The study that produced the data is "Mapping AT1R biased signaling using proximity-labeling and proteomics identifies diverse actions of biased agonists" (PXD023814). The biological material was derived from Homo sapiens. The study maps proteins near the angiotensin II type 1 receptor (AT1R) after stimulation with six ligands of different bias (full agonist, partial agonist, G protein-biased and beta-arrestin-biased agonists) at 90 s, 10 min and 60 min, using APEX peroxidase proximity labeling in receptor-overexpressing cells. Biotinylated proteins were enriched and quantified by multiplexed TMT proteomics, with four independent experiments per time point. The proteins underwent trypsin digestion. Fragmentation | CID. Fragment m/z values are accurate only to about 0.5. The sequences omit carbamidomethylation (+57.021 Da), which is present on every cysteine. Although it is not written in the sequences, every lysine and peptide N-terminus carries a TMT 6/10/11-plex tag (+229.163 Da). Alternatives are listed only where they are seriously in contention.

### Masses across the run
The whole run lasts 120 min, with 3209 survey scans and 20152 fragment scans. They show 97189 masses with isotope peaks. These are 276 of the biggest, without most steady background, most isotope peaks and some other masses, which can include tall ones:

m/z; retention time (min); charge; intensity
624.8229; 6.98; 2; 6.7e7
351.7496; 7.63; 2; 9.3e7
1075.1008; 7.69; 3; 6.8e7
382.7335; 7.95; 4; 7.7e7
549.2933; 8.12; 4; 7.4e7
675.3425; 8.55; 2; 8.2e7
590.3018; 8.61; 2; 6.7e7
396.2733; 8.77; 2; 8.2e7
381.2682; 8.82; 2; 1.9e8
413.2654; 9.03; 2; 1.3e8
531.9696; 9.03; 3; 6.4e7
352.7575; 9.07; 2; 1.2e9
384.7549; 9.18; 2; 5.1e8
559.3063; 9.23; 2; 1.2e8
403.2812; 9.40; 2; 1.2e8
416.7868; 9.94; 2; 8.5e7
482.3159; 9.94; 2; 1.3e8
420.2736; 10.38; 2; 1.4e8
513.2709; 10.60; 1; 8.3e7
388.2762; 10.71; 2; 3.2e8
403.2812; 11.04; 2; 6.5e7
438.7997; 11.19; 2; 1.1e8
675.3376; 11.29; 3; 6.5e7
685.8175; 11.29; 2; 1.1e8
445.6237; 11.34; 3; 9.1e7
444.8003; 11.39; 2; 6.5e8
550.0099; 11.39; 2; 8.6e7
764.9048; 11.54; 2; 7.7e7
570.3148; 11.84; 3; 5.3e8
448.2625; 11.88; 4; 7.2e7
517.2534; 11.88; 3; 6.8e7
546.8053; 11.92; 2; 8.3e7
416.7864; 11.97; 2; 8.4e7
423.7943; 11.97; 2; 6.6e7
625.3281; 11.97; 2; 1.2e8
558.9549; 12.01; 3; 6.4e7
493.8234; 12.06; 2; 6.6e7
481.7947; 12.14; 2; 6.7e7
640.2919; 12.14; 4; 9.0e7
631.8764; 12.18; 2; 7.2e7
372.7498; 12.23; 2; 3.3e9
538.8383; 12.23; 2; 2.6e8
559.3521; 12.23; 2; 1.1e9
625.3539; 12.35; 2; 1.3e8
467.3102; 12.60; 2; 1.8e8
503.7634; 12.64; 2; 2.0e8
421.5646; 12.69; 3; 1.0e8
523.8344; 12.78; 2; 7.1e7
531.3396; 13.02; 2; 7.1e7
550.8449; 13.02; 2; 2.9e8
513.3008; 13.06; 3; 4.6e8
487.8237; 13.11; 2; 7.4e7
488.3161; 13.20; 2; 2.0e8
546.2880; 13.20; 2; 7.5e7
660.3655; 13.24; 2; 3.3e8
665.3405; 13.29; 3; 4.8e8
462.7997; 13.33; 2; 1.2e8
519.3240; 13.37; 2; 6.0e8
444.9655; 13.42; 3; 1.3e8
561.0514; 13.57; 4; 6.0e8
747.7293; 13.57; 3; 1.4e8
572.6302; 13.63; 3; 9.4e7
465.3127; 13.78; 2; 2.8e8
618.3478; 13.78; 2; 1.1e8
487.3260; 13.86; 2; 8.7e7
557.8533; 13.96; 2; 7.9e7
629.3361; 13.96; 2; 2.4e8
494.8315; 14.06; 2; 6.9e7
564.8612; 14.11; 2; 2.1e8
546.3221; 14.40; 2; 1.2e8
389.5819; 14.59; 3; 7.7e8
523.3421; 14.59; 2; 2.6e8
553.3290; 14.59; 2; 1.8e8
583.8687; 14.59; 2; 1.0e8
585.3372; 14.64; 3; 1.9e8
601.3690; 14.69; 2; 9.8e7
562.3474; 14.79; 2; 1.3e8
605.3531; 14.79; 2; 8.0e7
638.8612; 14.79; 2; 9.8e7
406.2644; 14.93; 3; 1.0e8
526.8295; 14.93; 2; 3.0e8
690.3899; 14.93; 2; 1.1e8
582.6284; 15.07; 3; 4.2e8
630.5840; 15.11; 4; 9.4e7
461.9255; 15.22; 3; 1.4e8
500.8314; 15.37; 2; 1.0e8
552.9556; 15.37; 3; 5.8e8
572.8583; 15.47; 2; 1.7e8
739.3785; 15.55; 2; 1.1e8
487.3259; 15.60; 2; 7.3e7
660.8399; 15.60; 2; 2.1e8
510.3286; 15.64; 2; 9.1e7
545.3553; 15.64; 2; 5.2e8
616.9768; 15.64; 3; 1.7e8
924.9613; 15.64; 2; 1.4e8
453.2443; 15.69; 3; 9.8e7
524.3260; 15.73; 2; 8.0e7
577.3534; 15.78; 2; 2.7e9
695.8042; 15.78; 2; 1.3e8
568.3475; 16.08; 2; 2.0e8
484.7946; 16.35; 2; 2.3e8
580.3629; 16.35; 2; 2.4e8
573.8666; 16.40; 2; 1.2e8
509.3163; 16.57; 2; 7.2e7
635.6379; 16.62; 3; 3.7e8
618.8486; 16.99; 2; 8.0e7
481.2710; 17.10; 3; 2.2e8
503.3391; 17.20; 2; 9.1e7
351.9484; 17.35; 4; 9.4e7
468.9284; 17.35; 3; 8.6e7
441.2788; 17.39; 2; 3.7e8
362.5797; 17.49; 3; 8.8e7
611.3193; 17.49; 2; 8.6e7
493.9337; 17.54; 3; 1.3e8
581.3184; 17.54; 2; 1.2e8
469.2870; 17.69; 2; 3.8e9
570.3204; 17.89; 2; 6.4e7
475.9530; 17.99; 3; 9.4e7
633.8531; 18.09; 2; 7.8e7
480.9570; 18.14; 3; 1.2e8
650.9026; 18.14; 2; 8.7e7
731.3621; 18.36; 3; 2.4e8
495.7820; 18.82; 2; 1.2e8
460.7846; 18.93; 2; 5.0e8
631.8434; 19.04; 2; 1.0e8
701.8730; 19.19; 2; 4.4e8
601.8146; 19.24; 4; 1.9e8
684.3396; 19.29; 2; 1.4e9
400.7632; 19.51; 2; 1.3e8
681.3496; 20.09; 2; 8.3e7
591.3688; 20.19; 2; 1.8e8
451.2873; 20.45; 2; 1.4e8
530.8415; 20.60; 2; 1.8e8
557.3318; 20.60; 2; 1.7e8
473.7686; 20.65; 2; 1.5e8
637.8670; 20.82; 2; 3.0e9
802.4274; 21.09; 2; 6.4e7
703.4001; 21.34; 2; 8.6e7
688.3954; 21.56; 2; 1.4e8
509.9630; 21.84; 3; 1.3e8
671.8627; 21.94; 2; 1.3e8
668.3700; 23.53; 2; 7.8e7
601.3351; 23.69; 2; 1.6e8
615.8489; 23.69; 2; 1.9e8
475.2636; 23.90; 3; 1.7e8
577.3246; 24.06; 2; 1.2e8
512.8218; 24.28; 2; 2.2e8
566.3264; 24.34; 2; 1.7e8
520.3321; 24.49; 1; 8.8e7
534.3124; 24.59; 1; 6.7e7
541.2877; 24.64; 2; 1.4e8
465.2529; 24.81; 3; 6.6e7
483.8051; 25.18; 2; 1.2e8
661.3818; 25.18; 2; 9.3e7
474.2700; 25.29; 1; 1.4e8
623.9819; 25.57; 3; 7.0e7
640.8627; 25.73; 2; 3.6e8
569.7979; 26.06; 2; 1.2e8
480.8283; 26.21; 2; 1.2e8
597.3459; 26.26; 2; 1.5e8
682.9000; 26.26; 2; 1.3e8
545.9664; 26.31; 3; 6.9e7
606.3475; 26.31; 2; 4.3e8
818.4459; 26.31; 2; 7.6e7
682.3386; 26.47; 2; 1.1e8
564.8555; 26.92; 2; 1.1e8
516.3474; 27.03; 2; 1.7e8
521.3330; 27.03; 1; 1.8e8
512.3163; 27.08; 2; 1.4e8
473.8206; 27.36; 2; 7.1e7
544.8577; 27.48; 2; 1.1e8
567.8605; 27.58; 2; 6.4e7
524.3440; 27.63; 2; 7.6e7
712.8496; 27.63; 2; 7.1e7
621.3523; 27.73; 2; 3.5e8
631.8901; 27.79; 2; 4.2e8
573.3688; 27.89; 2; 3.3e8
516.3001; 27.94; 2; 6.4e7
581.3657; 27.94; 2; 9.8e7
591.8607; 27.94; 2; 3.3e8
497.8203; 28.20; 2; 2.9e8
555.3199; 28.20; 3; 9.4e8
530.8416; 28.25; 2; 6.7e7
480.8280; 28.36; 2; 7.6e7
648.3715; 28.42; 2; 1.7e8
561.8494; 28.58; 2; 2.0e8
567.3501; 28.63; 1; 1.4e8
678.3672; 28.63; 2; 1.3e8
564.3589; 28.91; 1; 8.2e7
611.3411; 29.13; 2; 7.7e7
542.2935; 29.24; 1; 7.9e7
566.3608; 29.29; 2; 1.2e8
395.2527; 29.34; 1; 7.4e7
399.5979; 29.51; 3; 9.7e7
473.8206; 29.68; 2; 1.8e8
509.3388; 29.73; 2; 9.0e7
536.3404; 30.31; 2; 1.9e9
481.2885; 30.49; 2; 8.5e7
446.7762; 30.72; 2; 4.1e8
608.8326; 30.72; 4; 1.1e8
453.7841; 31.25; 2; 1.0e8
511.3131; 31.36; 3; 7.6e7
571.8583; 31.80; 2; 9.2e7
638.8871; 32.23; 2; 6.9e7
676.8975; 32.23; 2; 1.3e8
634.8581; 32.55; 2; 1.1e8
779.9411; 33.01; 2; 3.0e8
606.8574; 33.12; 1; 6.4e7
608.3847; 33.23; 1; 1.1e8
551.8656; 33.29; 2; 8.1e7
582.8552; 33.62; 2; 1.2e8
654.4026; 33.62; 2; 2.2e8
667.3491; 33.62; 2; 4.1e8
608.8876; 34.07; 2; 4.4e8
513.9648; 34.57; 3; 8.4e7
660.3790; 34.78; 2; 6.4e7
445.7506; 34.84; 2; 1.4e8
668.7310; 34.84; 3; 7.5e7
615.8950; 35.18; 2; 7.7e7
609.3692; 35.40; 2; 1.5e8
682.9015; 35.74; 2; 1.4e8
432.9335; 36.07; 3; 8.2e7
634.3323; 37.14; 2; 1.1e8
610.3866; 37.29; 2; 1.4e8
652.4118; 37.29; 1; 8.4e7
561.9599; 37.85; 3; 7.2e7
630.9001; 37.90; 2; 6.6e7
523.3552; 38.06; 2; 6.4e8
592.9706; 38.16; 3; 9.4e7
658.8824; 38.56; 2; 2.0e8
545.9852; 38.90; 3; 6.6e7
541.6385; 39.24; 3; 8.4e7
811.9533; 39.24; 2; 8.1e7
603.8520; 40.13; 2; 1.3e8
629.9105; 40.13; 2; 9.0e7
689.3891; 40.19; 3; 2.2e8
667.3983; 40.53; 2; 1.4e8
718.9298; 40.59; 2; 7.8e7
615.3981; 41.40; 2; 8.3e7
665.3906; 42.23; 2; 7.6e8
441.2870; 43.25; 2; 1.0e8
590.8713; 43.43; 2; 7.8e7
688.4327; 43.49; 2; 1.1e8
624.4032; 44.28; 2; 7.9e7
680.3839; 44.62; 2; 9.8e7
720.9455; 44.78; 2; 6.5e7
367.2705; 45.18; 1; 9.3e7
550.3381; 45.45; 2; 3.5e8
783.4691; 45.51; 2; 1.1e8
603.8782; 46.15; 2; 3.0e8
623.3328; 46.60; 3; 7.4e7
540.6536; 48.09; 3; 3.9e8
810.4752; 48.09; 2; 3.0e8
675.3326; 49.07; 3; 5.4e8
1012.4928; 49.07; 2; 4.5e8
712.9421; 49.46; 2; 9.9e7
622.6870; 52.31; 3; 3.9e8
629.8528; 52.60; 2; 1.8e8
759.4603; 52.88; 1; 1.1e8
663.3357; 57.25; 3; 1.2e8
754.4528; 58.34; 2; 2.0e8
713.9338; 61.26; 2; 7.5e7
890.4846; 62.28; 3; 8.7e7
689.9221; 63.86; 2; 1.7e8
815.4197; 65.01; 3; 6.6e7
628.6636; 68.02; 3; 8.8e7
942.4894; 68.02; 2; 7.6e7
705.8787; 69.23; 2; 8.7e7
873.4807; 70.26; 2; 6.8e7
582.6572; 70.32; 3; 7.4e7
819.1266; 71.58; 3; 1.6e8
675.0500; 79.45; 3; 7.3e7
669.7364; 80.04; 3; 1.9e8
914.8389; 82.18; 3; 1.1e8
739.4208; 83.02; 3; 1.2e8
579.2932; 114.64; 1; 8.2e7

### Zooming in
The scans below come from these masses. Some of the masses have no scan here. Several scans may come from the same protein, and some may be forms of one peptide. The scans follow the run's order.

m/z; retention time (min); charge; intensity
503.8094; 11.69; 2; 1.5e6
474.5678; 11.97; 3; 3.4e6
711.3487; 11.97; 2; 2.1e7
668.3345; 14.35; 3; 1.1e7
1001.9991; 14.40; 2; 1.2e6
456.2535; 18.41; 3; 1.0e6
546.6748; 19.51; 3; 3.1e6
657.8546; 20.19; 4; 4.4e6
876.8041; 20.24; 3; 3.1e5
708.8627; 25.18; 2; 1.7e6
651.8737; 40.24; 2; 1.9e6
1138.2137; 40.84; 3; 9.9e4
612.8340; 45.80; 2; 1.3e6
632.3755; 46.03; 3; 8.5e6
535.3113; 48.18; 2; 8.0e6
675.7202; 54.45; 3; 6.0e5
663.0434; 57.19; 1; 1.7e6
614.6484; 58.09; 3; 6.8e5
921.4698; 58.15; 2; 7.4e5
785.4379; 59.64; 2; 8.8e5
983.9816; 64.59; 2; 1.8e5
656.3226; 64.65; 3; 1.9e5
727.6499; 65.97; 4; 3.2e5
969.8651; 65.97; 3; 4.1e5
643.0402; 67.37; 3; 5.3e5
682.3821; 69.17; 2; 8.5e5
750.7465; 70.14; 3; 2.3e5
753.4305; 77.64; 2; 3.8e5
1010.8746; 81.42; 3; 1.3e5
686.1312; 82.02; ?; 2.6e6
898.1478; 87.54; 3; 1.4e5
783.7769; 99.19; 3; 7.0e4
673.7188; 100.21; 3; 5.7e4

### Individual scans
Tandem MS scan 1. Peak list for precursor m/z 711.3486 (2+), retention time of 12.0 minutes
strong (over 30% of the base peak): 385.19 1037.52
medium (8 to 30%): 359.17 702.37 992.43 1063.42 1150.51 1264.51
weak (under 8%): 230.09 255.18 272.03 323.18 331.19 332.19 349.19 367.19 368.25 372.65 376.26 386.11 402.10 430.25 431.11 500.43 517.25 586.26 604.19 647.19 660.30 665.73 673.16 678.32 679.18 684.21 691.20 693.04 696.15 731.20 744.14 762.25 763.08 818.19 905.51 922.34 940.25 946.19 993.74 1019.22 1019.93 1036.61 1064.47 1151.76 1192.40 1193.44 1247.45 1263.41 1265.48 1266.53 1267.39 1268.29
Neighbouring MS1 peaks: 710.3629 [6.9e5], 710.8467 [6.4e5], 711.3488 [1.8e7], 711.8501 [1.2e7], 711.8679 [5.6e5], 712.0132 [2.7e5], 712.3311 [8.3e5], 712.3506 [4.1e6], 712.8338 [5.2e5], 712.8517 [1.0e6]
Best match: EASSSACDLPR (99%)
Peaks accounted for: 255.18 (y2-NH3); 272.03 (y2); 331.19 (a1); 359.17 (b1); 368.25 (y3-NH3); 385.19 (y3); 386.11 (y3 iso1); 430.25 (b2); 431.11 (b2 iso1); 517.25 (b3); 586.26 (b4-H2O); 604.19 (b4); 660.30 (y5); 691.20 (b5); 702.37 (p-H2O++); 762.25 (b6); 763.08 (b6 iso1); 905.51 (y8); 922.34 (b7); 992.43 (y9); 1037.52 (b8); 1063.42 (y10); 1064.47 (y10 iso1); 1150.51 (b9); 1247.45 (b10)

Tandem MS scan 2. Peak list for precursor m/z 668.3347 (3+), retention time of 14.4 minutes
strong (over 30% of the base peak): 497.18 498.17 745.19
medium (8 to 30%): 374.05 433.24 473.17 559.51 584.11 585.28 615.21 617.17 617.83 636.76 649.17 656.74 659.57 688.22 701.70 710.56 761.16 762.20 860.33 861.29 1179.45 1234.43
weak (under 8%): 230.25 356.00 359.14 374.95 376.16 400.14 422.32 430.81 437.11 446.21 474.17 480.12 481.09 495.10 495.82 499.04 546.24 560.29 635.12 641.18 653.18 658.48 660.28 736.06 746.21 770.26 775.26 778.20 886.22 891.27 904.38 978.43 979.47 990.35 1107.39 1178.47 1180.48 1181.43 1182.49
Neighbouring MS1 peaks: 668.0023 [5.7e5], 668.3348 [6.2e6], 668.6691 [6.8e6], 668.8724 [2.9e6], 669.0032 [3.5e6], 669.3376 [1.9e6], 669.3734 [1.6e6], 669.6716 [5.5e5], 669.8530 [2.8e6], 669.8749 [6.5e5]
Best match: TSQSQVEEDVSSPPQR (90%)
Peaks accounted for: 480.12 (y4-NH3); 497.18 (y4); 498.17 (y4 iso1); 546.24 (b3); 559.51 (b8++); 584.11 (y5); 615.21 (b4-H2O); 617.17 (b9++); 653.18 (y6-H2O); 701.70 (b11-H2O++ or b11-NH3++); 710.56 (b11++); 745.19 (b12-H2O++); 761.16 (b5); 770.26 (y7); 860.33 (b6)

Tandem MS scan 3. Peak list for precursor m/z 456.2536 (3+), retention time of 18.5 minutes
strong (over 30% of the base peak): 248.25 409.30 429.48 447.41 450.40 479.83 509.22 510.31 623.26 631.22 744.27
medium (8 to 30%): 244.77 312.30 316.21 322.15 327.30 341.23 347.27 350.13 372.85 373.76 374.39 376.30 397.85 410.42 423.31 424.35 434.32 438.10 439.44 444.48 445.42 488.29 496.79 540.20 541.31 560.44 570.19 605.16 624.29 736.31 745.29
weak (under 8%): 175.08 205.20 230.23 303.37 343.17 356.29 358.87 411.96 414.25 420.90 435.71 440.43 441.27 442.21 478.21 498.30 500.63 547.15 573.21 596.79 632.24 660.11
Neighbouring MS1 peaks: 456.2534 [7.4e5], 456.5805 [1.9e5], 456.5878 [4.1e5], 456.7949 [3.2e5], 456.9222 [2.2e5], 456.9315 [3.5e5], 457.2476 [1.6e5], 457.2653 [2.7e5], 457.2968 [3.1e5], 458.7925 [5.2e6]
Best match: SGPCILTPHR (99%)
Peaks accounted for: 175.08 (y1); 205.20 (y3++); 312.30 (y5++); 372.85 (b5++); 409.30 (y3); 410.42 (y3 iso1); 429.48 (b6++); 450.40 (p-H2O+++); 479.83 (b7++); 510.31 (y4); 596.79 (b9++); 623.26 (y5); 624.29 (y5 iso1); 631.22 (b4); 632.24 (b4 iso1); 736.31 (y6); 744.27 (b5); 745.29 (b5 iso1)

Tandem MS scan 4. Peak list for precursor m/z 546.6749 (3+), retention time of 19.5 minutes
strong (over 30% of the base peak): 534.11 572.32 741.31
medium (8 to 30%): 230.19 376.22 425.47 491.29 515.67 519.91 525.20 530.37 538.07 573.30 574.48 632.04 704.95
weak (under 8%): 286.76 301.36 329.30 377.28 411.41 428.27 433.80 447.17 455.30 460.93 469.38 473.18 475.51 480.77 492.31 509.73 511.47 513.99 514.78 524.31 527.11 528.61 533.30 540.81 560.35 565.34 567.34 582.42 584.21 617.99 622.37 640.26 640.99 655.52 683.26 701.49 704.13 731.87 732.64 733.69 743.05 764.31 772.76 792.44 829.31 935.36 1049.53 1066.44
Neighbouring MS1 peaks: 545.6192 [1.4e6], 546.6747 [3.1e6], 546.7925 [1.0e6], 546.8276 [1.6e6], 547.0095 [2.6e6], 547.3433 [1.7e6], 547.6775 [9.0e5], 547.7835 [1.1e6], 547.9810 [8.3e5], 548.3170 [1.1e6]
Best match: VVRPQGAEPVK (99%)
Peaks accounted for: 301.36 (a1); 329.30 (b1); 376.22 (y1); 377.28 (y1 iso1); 428.27 (b2); 433.80 (b6++); 469.38 (b7++); 475.51 (y2); 525.20 (b8-H2O++ or b8-NH3++); 534.11 (b8++); 572.32 (y3); 573.30 (y3 iso1); 582.42 (b9++); 632.04 (b10++); 655.52 (y10++); 701.49 (y4)

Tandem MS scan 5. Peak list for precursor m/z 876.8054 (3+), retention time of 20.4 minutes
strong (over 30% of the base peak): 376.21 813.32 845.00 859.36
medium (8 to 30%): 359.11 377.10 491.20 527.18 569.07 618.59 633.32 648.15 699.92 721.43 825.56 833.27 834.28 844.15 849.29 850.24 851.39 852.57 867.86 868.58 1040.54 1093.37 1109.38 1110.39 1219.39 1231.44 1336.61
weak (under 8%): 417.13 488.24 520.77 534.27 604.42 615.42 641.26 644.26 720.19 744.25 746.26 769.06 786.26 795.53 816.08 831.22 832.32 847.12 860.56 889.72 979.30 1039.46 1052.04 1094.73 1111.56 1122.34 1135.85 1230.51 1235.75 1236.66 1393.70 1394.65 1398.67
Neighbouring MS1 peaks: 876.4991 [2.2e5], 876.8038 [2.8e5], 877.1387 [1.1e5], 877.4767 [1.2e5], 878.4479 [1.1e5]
Best match: RPAGSVQNPVYHNQPLNPAPSR (99%)
Peaks accounted for: 359.11 (y3); 527.18 (y5); 618.59 (b10++); 641.26 (y6); 699.92 (b11++); 795.53 (y14++); 825.56 (b13++); 833.27 (y8-H2O); 834.28 (y8-NH3); 851.39 (y8); 852.57 (y15++); 889.72 (b14++); 979.30 (y9); 1039.46 (b8); 1093.37 (y10); 1230.51 (y11); 1235.75 (b10); 1236.66 (b10 iso1); 1393.70 (y12); 1394.65 (y12 iso1); 1398.67 (b11)

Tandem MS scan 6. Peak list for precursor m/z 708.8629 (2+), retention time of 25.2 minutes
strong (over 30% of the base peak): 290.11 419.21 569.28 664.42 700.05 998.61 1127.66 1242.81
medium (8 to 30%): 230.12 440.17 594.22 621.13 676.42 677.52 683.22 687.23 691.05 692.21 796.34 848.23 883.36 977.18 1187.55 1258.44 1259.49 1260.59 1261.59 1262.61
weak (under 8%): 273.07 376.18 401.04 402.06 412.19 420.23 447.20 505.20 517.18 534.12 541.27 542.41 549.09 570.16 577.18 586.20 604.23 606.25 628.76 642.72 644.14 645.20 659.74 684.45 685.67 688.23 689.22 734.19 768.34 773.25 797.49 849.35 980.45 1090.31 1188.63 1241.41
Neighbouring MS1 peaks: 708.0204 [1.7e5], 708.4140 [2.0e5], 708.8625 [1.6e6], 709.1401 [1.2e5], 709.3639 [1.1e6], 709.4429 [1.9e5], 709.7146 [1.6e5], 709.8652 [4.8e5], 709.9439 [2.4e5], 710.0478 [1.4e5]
Best match: PLENLSDEDR (99%)
Peaks accounted for: 273.07 (y2-NH3); 290.11 (y2); 401.04 (y3-H2O); 412.19 (a2); 419.21 (y3); 420.23 (y3 iso1); 440.17 (b2); 517.18 (y4-NH3); 534.12 (y4); 541.27 (a3); 569.28 (b3); 570.16 (b3 iso1); 604.23 (y5-NH3); 621.13 (y5); 683.22 (b4); 700.05 (p-H2O++); 734.19 (y6); 796.34 (b5); 797.49 (b5 iso1); 848.23 (y7); 849.35 (y7 iso1); 883.36 (b6); 977.18 (y8); 980.45 (b7-H2O); 998.61 (b7); 1090.31 (y9); 1127.66 (b8); 1242.81 (b9)

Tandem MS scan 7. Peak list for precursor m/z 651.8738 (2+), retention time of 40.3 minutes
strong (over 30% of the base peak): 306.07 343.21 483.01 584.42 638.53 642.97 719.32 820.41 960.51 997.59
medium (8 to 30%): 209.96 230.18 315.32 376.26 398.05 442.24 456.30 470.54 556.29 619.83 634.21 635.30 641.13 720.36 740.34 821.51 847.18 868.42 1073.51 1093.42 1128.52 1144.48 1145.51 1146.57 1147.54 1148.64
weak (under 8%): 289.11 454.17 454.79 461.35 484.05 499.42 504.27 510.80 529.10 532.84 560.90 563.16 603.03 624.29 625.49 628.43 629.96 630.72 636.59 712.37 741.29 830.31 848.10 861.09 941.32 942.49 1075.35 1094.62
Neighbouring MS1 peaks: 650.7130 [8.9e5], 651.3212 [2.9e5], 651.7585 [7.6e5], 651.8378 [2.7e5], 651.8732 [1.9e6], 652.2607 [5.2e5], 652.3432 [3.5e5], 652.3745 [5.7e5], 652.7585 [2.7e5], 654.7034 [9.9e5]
Best match: LLQGVQEMR (99%)
Peaks accounted for: 289.11 (y2-NH3); 306.07 (y2); 315.32 (a1); 343.21 (b1); 456.30 (b2); 556.29 (a3); 563.16 (y4); 584.42 (b3); 624.29 (b4-NH3); 641.13 (b4); 642.97 (p-H2O++); 712.37 (a5); 719.32 (y6); 720.36 (y6 iso1); 740.34 (b5); 741.29 (b5 iso1); 830.31 (y7-NH3); 847.18 (y7); 848.10 (y7 iso1); 868.42 (b6); 942.49 (y8-H2O); 960.51 (y8); 997.59 (b7); 1128.52 (b8)

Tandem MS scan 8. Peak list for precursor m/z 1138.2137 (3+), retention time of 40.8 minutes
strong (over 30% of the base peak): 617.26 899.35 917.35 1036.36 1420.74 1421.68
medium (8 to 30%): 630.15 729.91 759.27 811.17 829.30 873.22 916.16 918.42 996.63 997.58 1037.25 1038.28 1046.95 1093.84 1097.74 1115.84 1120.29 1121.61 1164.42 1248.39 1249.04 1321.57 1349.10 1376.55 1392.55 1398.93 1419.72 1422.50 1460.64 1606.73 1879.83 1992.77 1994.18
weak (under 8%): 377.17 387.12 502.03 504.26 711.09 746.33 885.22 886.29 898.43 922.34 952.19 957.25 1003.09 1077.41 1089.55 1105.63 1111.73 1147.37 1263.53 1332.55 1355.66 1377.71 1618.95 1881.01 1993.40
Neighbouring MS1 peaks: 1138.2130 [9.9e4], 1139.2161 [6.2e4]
Best match: SSPEEGTPPPLVPECDVEVQPQGHPEESR (99%)
Peaks accounted for: 387.12 (b2-NH3); 617.26 (y5); 630.15 (b4); 746.33 (y13++); 759.27 (b5); 811.17 (y7); 899.35 (b7-H2O); 917.35 (b7); 918.42 (b7 iso1); 922.34 (y8-NH3); 1036.36 (y9); 1037.25 (y9 iso1); 1046.95 (y18++); 1093.84 (y19-H2O++); 1147.37 (y10-NH3); 1164.42 (y10); 1248.39 (y22++); 1263.53 (y11); 1321.57 (b11); 1392.55 (y12); 1398.93 (b24++); 1420.74 (b12); 1421.68 (b12 iso1); 1606.73 (y14); 1992.77 (y17)

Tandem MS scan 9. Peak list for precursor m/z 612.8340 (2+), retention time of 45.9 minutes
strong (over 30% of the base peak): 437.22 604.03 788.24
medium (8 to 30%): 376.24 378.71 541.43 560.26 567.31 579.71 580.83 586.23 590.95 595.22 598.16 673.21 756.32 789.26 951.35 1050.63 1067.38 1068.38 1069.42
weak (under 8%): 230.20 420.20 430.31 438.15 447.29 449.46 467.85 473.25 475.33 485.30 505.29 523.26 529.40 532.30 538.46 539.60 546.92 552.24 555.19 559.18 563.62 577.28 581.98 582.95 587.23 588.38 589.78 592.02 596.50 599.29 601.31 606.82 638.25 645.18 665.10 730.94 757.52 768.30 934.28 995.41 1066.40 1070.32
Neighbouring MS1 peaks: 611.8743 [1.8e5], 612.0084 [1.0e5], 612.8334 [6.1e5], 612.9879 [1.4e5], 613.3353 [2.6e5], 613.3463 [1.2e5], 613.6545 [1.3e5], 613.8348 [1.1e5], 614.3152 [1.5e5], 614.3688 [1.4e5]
Best match: GCLLDYVR (99%)
Peaks accounted for: 420.20 (y3-NH3); 437.22 (y3); 438.15 (y3 iso1); 447.29 (b2); 532.30 (a3); 552.24 (y4); 560.26 (b3); 604.03 (p-H2O++); 673.21 (b4); 788.24 (b5); 789.26 (b5 iso1); 951.35 (b6); 1050.63 (b7)

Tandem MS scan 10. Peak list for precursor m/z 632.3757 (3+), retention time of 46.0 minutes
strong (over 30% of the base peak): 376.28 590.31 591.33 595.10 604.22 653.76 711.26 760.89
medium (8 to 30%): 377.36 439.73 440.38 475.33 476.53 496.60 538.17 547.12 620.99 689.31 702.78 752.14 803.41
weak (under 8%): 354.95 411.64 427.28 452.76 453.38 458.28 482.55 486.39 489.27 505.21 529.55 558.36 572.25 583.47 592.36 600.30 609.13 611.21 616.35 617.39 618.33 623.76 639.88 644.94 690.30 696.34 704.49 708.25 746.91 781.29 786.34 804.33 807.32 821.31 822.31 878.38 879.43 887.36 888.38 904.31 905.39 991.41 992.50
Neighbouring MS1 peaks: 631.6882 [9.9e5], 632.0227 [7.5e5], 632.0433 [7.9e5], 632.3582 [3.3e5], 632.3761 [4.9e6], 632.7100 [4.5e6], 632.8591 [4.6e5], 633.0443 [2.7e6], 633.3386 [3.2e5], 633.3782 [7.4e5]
Best match: HNINIGITNVDVK (99%)
Peaks accounted for: 376.28 (y1); 377.36 (y1 iso1); 439.73 (b6++); 452.76 (y6++); 458.28 (y2-NH3); 475.33 (y2); 496.60 (b7++); 547.12 (b8++); 590.31 (y3); 591.33 (y3 iso1); 604.22 (b9++); 653.76 (b10++); 689.31 (y4); 711.26 (b11++); 760.89 (b12++); 803.41 (y5); 878.38 (b6)

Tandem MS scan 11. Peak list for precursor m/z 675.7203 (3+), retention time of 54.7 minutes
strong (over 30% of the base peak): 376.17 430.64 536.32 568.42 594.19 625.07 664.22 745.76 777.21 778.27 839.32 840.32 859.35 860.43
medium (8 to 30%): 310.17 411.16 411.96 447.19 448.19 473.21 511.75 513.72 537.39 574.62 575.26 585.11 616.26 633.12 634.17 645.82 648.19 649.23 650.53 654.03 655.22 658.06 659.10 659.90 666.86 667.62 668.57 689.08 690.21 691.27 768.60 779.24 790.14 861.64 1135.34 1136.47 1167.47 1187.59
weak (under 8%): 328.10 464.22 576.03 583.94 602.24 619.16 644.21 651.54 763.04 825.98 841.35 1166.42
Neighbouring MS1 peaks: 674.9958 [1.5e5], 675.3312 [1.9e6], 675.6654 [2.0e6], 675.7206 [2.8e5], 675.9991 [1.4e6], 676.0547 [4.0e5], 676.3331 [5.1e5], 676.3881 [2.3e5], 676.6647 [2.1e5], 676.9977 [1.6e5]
Best match: TPPGVSAPTEPLLCK (80%)
Peaks accounted for: 376.17 (y1); 411.16 (b7-H2O++ or b2-NH3); 536.32 (y2); 537.39 (y2 iso1); 583.94 (b10++); 594.19 (y8++); 649.23 (y3); 689.08 (b12++); 745.76 (b13++); 839.32 (b7); 840.32 (b7 iso1); 859.35 (y5); 1166.42 (b10)

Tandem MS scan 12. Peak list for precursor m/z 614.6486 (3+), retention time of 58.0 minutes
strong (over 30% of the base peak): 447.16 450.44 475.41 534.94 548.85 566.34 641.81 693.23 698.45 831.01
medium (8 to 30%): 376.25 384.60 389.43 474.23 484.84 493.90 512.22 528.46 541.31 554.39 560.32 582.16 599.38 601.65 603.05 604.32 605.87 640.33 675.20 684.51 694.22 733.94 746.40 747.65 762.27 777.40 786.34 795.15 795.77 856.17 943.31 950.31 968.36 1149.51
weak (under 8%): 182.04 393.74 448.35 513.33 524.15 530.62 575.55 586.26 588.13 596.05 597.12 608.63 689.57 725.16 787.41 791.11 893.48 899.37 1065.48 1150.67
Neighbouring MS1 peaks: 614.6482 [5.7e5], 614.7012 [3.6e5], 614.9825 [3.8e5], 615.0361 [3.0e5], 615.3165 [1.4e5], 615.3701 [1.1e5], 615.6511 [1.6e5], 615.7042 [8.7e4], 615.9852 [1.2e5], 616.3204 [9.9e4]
Best match: MIPSQISYPASQGAY (90%)
Peaks accounted for: 182.04 (y1); 450.44 (b6++); 474.23 (b2); 484.84 (b7-H2O++); 493.90 (b7++); 566.34 (b8-H2O++); 575.55 (b8++); 596.05 (y6); 608.63 (p-H2O+++); 640.33 (b4-H2O); 693.23 (y7); 694.22 (y7 iso1); 786.34 (b5); 787.41 (b5 iso1); 795.77 (b13++); 831.01 (b14++); 856.17 (y8); 899.37 (b6); 943.31 (y9); 1149.51 (b8); 1150.67 (b8 iso1)

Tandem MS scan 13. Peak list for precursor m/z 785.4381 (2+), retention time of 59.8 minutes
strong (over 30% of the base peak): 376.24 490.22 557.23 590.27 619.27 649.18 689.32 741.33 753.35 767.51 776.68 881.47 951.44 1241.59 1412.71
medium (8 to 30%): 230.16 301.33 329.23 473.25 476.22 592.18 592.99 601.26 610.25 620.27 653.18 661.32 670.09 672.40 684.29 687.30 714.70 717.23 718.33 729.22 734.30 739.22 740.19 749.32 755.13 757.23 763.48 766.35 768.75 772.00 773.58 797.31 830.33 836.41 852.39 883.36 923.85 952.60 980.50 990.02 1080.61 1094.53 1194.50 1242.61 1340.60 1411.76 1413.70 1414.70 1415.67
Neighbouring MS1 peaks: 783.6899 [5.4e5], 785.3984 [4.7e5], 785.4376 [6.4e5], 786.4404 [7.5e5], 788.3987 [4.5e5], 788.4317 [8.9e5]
Best match: VFNVFDENK (99%)
Peaks accounted for: 301.33 (a1); 329.23 (b1); 376.24 (y1); 473.25 (y2-NH3); 476.22 (b2); 490.22 (y2); 590.27 (b3); 601.26 (y3-H2O); 619.27 (y3); 620.27 (y3 iso1); 672.40 (b4-NH3); 689.32 (b4); 734.30 (y4); 776.68 (p-H2O++); 836.41 (b5); 881.47 (y5); 951.44 (b6); 952.60 (b6 iso1); 980.50 (y6); 1080.61 (b7); 1094.53 (y7); 1194.50 (b8); 1241.59 (y8); 1242.61 (y8 iso1)

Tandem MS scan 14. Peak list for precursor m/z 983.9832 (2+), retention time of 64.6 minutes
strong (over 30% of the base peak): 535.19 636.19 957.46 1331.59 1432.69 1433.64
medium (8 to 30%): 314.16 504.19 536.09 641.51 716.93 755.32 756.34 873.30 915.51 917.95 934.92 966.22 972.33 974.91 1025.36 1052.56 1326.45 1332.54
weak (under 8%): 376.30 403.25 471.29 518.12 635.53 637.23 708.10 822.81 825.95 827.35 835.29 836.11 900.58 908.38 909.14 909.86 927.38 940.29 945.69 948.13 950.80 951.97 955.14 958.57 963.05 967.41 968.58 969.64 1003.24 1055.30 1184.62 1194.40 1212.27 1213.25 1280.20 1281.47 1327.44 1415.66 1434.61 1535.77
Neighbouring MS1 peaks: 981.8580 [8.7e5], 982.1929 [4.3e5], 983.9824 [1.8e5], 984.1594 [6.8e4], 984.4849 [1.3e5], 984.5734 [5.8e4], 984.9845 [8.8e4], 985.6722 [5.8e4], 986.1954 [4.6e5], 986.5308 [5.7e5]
Best match: LQGINCGPDFTPSFAN (99%)
Peaks accounted for: 471.29 (b2); 518.12 (y5-NH3); 535.19 (y5); 536.09 (y5 iso1); 636.19 (y6); 637.23 (y6 iso1); 641.51 (b4); 755.32 (b5); 915.51 (b6); 972.33 (b7); 974.91 (p-H2O++); 1052.56 (y10 or b8-NH3); 1184.62 (b9); 1194.40 (y11-H2O); 1326.45 (y12); 1327.44 (y12 iso1); 1331.59 (b10); 1332.54 (b10 iso1); 1415.66 (b11-NH3); 1432.69 (b11); 1433.64 (b11 iso1)

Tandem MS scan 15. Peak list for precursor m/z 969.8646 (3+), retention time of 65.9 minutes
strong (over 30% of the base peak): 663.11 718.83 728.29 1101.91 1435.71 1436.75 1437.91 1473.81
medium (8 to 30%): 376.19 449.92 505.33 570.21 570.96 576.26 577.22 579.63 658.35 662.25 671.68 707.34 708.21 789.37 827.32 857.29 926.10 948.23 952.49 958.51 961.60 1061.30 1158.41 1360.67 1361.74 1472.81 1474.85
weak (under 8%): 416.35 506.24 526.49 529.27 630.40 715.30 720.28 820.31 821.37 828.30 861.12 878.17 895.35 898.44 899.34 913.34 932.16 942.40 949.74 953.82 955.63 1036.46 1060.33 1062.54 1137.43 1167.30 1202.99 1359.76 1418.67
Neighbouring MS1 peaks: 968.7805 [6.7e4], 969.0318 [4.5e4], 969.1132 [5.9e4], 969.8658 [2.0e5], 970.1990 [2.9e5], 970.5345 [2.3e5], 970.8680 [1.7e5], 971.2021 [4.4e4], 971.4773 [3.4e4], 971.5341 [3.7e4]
Best match: ATSGPAIASTATTLPTTTSQLMAEK (90%)
Peaks accounted for: 376.19 (y1); 449.92 (b8++); 505.33 (y2); 506.24 (y2 iso1); 576.26 (y3); 707.34 (y4); 718.83 (y11++); 820.31 (y5); 898.44 (b8); 1359.76 (b13); 1418.67 (y11-NH3); 1435.71 (y11); 1472.81 (b14)

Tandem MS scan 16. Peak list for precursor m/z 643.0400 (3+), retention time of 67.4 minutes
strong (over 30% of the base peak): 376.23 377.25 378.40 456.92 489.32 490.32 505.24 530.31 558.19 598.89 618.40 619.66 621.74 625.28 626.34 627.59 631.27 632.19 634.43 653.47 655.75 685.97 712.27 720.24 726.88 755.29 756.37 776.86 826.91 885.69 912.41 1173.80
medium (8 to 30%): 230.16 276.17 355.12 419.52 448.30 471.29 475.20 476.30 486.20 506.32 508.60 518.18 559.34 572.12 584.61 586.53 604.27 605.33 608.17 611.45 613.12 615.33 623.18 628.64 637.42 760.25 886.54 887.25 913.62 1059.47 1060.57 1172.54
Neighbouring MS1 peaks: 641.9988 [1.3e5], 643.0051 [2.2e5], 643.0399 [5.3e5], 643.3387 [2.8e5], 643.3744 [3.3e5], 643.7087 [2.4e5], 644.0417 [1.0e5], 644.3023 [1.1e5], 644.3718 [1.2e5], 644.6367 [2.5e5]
Best match: QISPQEFIHELK (99%)
Peaks accounted for: 376.23 (y1); 377.25 (y1 iso1); 378.40 (y4++); 456.92 (b6++); 471.29 (b2); 489.32 (y2); 490.32 (y2 iso1); 508.60 (y6++); 530.31 (a3 or b7++); 558.19 (b3); 618.40 (y3); 655.75 (b9++); 755.29 (y4); 756.37 (y4 iso1); 912.41 (b6); 1059.47 (b7); 1172.54 (b8)

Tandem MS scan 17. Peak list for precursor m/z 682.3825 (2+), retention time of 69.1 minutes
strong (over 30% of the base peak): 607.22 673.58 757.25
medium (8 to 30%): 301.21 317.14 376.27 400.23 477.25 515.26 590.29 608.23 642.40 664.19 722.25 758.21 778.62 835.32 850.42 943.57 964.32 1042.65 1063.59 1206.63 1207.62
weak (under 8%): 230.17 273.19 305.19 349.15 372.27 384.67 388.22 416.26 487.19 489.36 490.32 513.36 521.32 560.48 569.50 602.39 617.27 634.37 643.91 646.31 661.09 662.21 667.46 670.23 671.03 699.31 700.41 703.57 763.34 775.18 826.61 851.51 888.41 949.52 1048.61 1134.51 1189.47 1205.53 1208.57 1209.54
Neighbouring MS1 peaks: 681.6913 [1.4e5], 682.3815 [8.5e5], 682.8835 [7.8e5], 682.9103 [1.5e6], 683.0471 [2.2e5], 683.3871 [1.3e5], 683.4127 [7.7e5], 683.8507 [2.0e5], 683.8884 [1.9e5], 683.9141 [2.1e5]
Best match: AVIEDWVFR (99%)
Peaks accounted for: 273.19 (a1); 301.21 (b1); 305.19 (y2-NH3); 372.27 (a2); 400.23 (b2); 513.36 (b3); 590.29 (y4-NH3); 607.22 (y4); 608.23 (y4 iso1); 642.40 (b4); 673.58 (p-H2O++); 722.25 (y5); 757.25 (b5); 758.21 (b5 iso1); 943.57 (b6); 964.32 (y7); 1042.65 (b7); 1063.59 (y8); 1189.47 (b8)

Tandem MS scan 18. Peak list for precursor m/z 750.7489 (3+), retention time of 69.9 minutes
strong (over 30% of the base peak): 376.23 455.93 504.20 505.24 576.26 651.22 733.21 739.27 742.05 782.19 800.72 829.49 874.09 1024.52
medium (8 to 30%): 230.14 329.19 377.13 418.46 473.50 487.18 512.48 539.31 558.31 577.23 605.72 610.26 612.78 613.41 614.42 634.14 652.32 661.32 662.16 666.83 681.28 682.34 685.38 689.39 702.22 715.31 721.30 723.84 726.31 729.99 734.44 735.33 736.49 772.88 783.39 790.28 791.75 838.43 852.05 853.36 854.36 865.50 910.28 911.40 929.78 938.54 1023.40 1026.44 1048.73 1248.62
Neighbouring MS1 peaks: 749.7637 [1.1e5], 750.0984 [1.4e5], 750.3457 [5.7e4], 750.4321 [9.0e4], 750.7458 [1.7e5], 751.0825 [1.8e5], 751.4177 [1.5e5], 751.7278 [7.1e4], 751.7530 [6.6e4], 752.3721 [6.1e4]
Best match: VPLAATAGLNSDEMFQK (99%)
Peaks accounted for: 329.19 (b1); 376.23 (y1); 377.13 (y1 iso1); 455.93 (b8++); 487.18 (y2-NH3); 504.20 (y2); 512.48 (b9++); 539.31 (b3); 610.26 (b4); 612.78 (b11++); 651.22 (y3); 652.32 (y3 iso1); 661.32 (b12-H2O++); 681.28 (b5); 735.33 (b13++ or y11++); 782.19 (y4); 800.72 (b14++); 853.36 (b7); 854.36 (b7 iso1); 874.09 (b15++); 911.40 (y5); 1023.40 (b9); 1026.44 (y6)

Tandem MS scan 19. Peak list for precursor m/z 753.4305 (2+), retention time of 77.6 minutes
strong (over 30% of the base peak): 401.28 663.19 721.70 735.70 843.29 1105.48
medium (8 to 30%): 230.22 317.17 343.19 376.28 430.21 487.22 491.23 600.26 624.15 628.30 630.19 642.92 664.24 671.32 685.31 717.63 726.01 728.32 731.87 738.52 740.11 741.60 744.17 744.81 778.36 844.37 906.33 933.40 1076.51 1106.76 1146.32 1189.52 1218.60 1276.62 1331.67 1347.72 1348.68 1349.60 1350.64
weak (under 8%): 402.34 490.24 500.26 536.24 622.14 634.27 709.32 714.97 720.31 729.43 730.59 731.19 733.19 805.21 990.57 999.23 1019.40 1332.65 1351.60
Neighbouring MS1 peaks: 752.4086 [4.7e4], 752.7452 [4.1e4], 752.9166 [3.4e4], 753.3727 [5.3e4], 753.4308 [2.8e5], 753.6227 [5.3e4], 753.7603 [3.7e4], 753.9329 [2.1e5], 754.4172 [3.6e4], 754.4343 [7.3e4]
Best match: SLGLQDFDLLR (99%)
Peaks accounted for: 317.17 (b1); 401.28 (y3); 430.21 (b2); 487.22 (b3); 600.26 (b4); 663.19 (y5); 664.24 (y5 iso1); 728.32 (b5); 729.43 (b5 iso1); 744.17 (p-H2O++); 778.36 (y6); 843.29 (b6); 844.37 (b6 iso1); 906.33 (y7); 990.57 (b7); 1019.40 (y8); 1076.51 (y9); 1105.48 (b8); 1189.52 (y10); 1218.60 (b9); 1331.67 (b10); 1332.65 (b10 iso1)

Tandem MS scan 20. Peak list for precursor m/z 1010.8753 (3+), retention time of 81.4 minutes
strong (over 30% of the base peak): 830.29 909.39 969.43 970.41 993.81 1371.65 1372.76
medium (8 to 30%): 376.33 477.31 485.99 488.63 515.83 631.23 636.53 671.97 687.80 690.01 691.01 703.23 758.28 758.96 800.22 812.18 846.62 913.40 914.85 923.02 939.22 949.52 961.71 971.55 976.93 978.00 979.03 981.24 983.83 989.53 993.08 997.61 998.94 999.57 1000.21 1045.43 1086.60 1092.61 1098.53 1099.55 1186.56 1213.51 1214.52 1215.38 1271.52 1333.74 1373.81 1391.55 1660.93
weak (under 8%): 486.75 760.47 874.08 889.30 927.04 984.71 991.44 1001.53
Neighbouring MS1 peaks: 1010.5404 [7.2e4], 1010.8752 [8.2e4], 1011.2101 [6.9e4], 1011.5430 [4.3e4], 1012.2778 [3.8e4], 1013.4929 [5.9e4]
Best match: LLELNCLQGTPGGDFSEPN[Deamidated]PALTK (50%); or LLELNCLQGTPGGDFSEPNPALTK via the M+1 peak (40%)
Peaks accounted for (top candidate): 376.33 (y1); 477.31 (y2); 485.99 (y7++); 758.28 (y5); 830.29 (y14++); 909.39 (y16++); 923.02 (b15++); 1186.56 (y9); 1213.51 (b8); 1333.74 (y10); 1371.65 (b10)

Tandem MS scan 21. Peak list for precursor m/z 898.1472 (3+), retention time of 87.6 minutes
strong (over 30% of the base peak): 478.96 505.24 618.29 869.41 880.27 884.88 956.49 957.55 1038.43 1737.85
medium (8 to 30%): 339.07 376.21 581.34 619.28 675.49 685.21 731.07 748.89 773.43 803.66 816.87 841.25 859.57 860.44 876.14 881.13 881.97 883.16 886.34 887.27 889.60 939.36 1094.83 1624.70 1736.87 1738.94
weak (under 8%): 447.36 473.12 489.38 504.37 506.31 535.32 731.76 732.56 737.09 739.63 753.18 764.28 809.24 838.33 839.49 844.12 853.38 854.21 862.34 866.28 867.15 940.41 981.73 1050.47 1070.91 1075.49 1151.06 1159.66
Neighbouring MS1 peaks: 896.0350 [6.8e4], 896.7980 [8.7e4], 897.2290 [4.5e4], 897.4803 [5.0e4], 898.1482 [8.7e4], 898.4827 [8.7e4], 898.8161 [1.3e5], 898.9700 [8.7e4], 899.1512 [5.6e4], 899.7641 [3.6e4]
Best match: VLGWGGSYDDDTQLPQILEK (90%)
Peaks accounted for: 376.21 (y1); 478.96 (y6++); 505.24 (y2); 506.31 (y2 iso1); 535.32 (y7++); 618.29 (y3); 619.28 (y3 iso1); 685.21 (b4); 859.57 (y5); 869.41 (b14++); 886.34 (b7); 887.27 (b7 iso1); 956.49 (y6); 1038.43 (b17++); 1094.83 (b18++); 1736.87 (b14)

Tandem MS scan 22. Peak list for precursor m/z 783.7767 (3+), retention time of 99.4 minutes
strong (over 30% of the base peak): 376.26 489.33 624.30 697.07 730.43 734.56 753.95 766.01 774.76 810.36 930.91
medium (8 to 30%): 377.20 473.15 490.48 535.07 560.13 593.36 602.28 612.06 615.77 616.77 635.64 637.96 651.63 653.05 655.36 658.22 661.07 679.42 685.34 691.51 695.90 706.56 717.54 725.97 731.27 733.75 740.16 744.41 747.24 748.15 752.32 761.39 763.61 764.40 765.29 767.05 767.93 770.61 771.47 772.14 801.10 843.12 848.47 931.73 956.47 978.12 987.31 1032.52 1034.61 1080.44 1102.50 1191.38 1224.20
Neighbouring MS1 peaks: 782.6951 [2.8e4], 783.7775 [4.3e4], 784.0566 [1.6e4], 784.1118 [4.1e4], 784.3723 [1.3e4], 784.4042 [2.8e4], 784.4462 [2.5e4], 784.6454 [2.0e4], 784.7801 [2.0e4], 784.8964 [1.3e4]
Best match: CVEDPETGLYLLQIIK (99%)
Peaks accounted for: 376.26 (y1); 377.20 (y1 iso1); 489.33 (y2); 490.48 (y2 iso1); 602.28 (y3); 615.77 (b9++); 695.90 (y10++); 697.07 (b10++); 730.43 (y4); 731.27 (y4 iso1); 753.95 (b11++); 810.36 (b12++); 930.91 (b14++ or y14++)

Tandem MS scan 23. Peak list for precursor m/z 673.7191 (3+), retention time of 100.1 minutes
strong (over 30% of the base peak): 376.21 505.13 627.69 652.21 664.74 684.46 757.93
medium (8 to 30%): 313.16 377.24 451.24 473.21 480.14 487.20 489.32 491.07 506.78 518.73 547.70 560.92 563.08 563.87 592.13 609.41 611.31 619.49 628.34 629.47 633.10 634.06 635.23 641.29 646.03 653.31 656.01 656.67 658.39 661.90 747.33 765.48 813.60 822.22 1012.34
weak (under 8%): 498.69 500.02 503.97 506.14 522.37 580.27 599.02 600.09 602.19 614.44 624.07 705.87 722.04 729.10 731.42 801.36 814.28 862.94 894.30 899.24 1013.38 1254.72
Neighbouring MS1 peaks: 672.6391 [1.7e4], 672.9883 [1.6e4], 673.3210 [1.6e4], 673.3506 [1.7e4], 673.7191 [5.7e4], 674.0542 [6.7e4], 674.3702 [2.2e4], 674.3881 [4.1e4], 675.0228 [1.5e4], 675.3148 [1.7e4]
Best match: PLSENELLELFEK (99%)
Peaks accounted for: 376.21 (y1); 377.24 (y1 iso1); 487.20 (y2-H2O); 505.13 (y2); 506.14 (y2 iso1); 506.78 (b7++); 560.92 (y7++); 563.08 (b8++); 627.69 (b9++); 635.23 (y3-NH3); 652.21 (y3); 653.31 (y3 iso1); 684.46 (b10++); 747.33 (y4-H2O or y10++); 757.93 (b11++); 765.48 (y4); 822.22 (b12++); 894.30 (y5); 899.24 (b6); 1012.34 (b7); 1013.38 (b7 iso1); 1254.72 (b9)

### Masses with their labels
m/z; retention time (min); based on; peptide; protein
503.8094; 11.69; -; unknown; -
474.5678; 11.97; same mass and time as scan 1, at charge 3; EASSSACDLPR; ADO
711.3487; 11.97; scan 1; EASSSACDLPR; ADO
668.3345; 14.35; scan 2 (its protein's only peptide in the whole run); TSQSQVEEDVSSPPQR; SLC7A6 (rests on one peptide)
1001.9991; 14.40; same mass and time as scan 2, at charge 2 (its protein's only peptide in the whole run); TSQSQVEEDVSSPPQR; SLC7A6 (rests on one peptide)
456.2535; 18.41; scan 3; SGPCILTPHR; ADO
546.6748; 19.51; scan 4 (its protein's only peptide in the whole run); VVRPQGAEPVK; CAMSAP2 (rests on one peptide)
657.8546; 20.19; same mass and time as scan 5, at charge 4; RPAGSVQNPVYHNQPLNPAPSR; EGFR
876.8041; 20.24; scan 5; RPAGSVQNPVYHNQPLNPAPSR; EGFR
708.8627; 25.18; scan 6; PLENLSDEDR; FMNL2
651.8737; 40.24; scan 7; LLQGVQEMR; PHLDB3
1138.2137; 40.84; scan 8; SSPEEGTPPPLVPECDVEVQPQGHPEESR; PHLDB3
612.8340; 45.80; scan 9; GCLLDYVR; EGFR
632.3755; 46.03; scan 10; HNINIGITNVDVK; FLVCR1
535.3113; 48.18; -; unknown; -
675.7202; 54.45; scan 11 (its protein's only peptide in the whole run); TPPGVSAPTEPLLCK (uncertain); RBMS1, if the peptide is right (rests on one peptide)
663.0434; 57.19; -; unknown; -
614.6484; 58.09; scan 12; MIPSQISYPASQGAY; EIF4G1
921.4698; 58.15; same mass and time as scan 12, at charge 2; MIPSQISYPASQGAY; EIF4G1
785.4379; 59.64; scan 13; VFNVFDENK; NCS1
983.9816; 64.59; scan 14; LQGINCGPDFTPSFAN; EIF4G1
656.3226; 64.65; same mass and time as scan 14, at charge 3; LQGINCGPDFTPSFAN; EIF4G1
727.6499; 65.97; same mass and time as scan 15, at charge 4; ATSGPAIASTATTLPTTTSQLMAEK; C6orf132
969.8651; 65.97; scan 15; ATSGPAIASTATTLPTTTSQLMAEK; C6orf132
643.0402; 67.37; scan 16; QISPQEFIHELK; DIAPH3
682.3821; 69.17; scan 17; AVIEDWVFR; MEAK7
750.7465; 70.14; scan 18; VPLAATAGLNSDEMFQK; MACF1
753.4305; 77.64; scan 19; SLGLQDFDLLR; PRKCI
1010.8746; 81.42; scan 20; LLELNCLQGTPGGDFSEPN[Deamidated]PALTK (uncertain); PHLDB3
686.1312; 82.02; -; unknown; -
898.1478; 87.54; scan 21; VLGWGGSYDDDTQLPQILEK; DGKH (or a close relative)
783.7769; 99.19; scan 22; CVEDPETGLYLLQIIK; EPPK1
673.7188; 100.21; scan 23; PLSENELLELFEK; DIAPH3

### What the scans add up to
- Scans 1 and 3: 2 peptides of 2-aminoethanethiol dioxygenase (ADO, Q96SZ5). These scans cover residues 180-189 and 233-243 of its 270 residues.
- Scans 5 and 9: 2 peptides of Epidermal growth factor receptor (EGFR, P00533). These scans cover residues 796-803 and 1100-1121 of its 1210 residues.
- Scans 7, 8 and 20: 3 peptides of Pleckstrin homology-like domain family B member 3 (PHLDB3, Q6NSJ2). These scans cover residues 5-33, 215-223 and 322-345 of its 640 residues.
- Scans 12 and 14: 2 peptides of Eukaryotic translation initiation factor 4 gamma 1 (EIF4G1, Q04637). These scans cover residues 89-103 and 657-672 of its 1599 residues.
- Scans 16 and 23: 2 peptides of Protein diaphanous homolog 3 (DIAPH3, Q9NSV4). These scans cover residues 116-128 and 173-184 of its 1193 residues.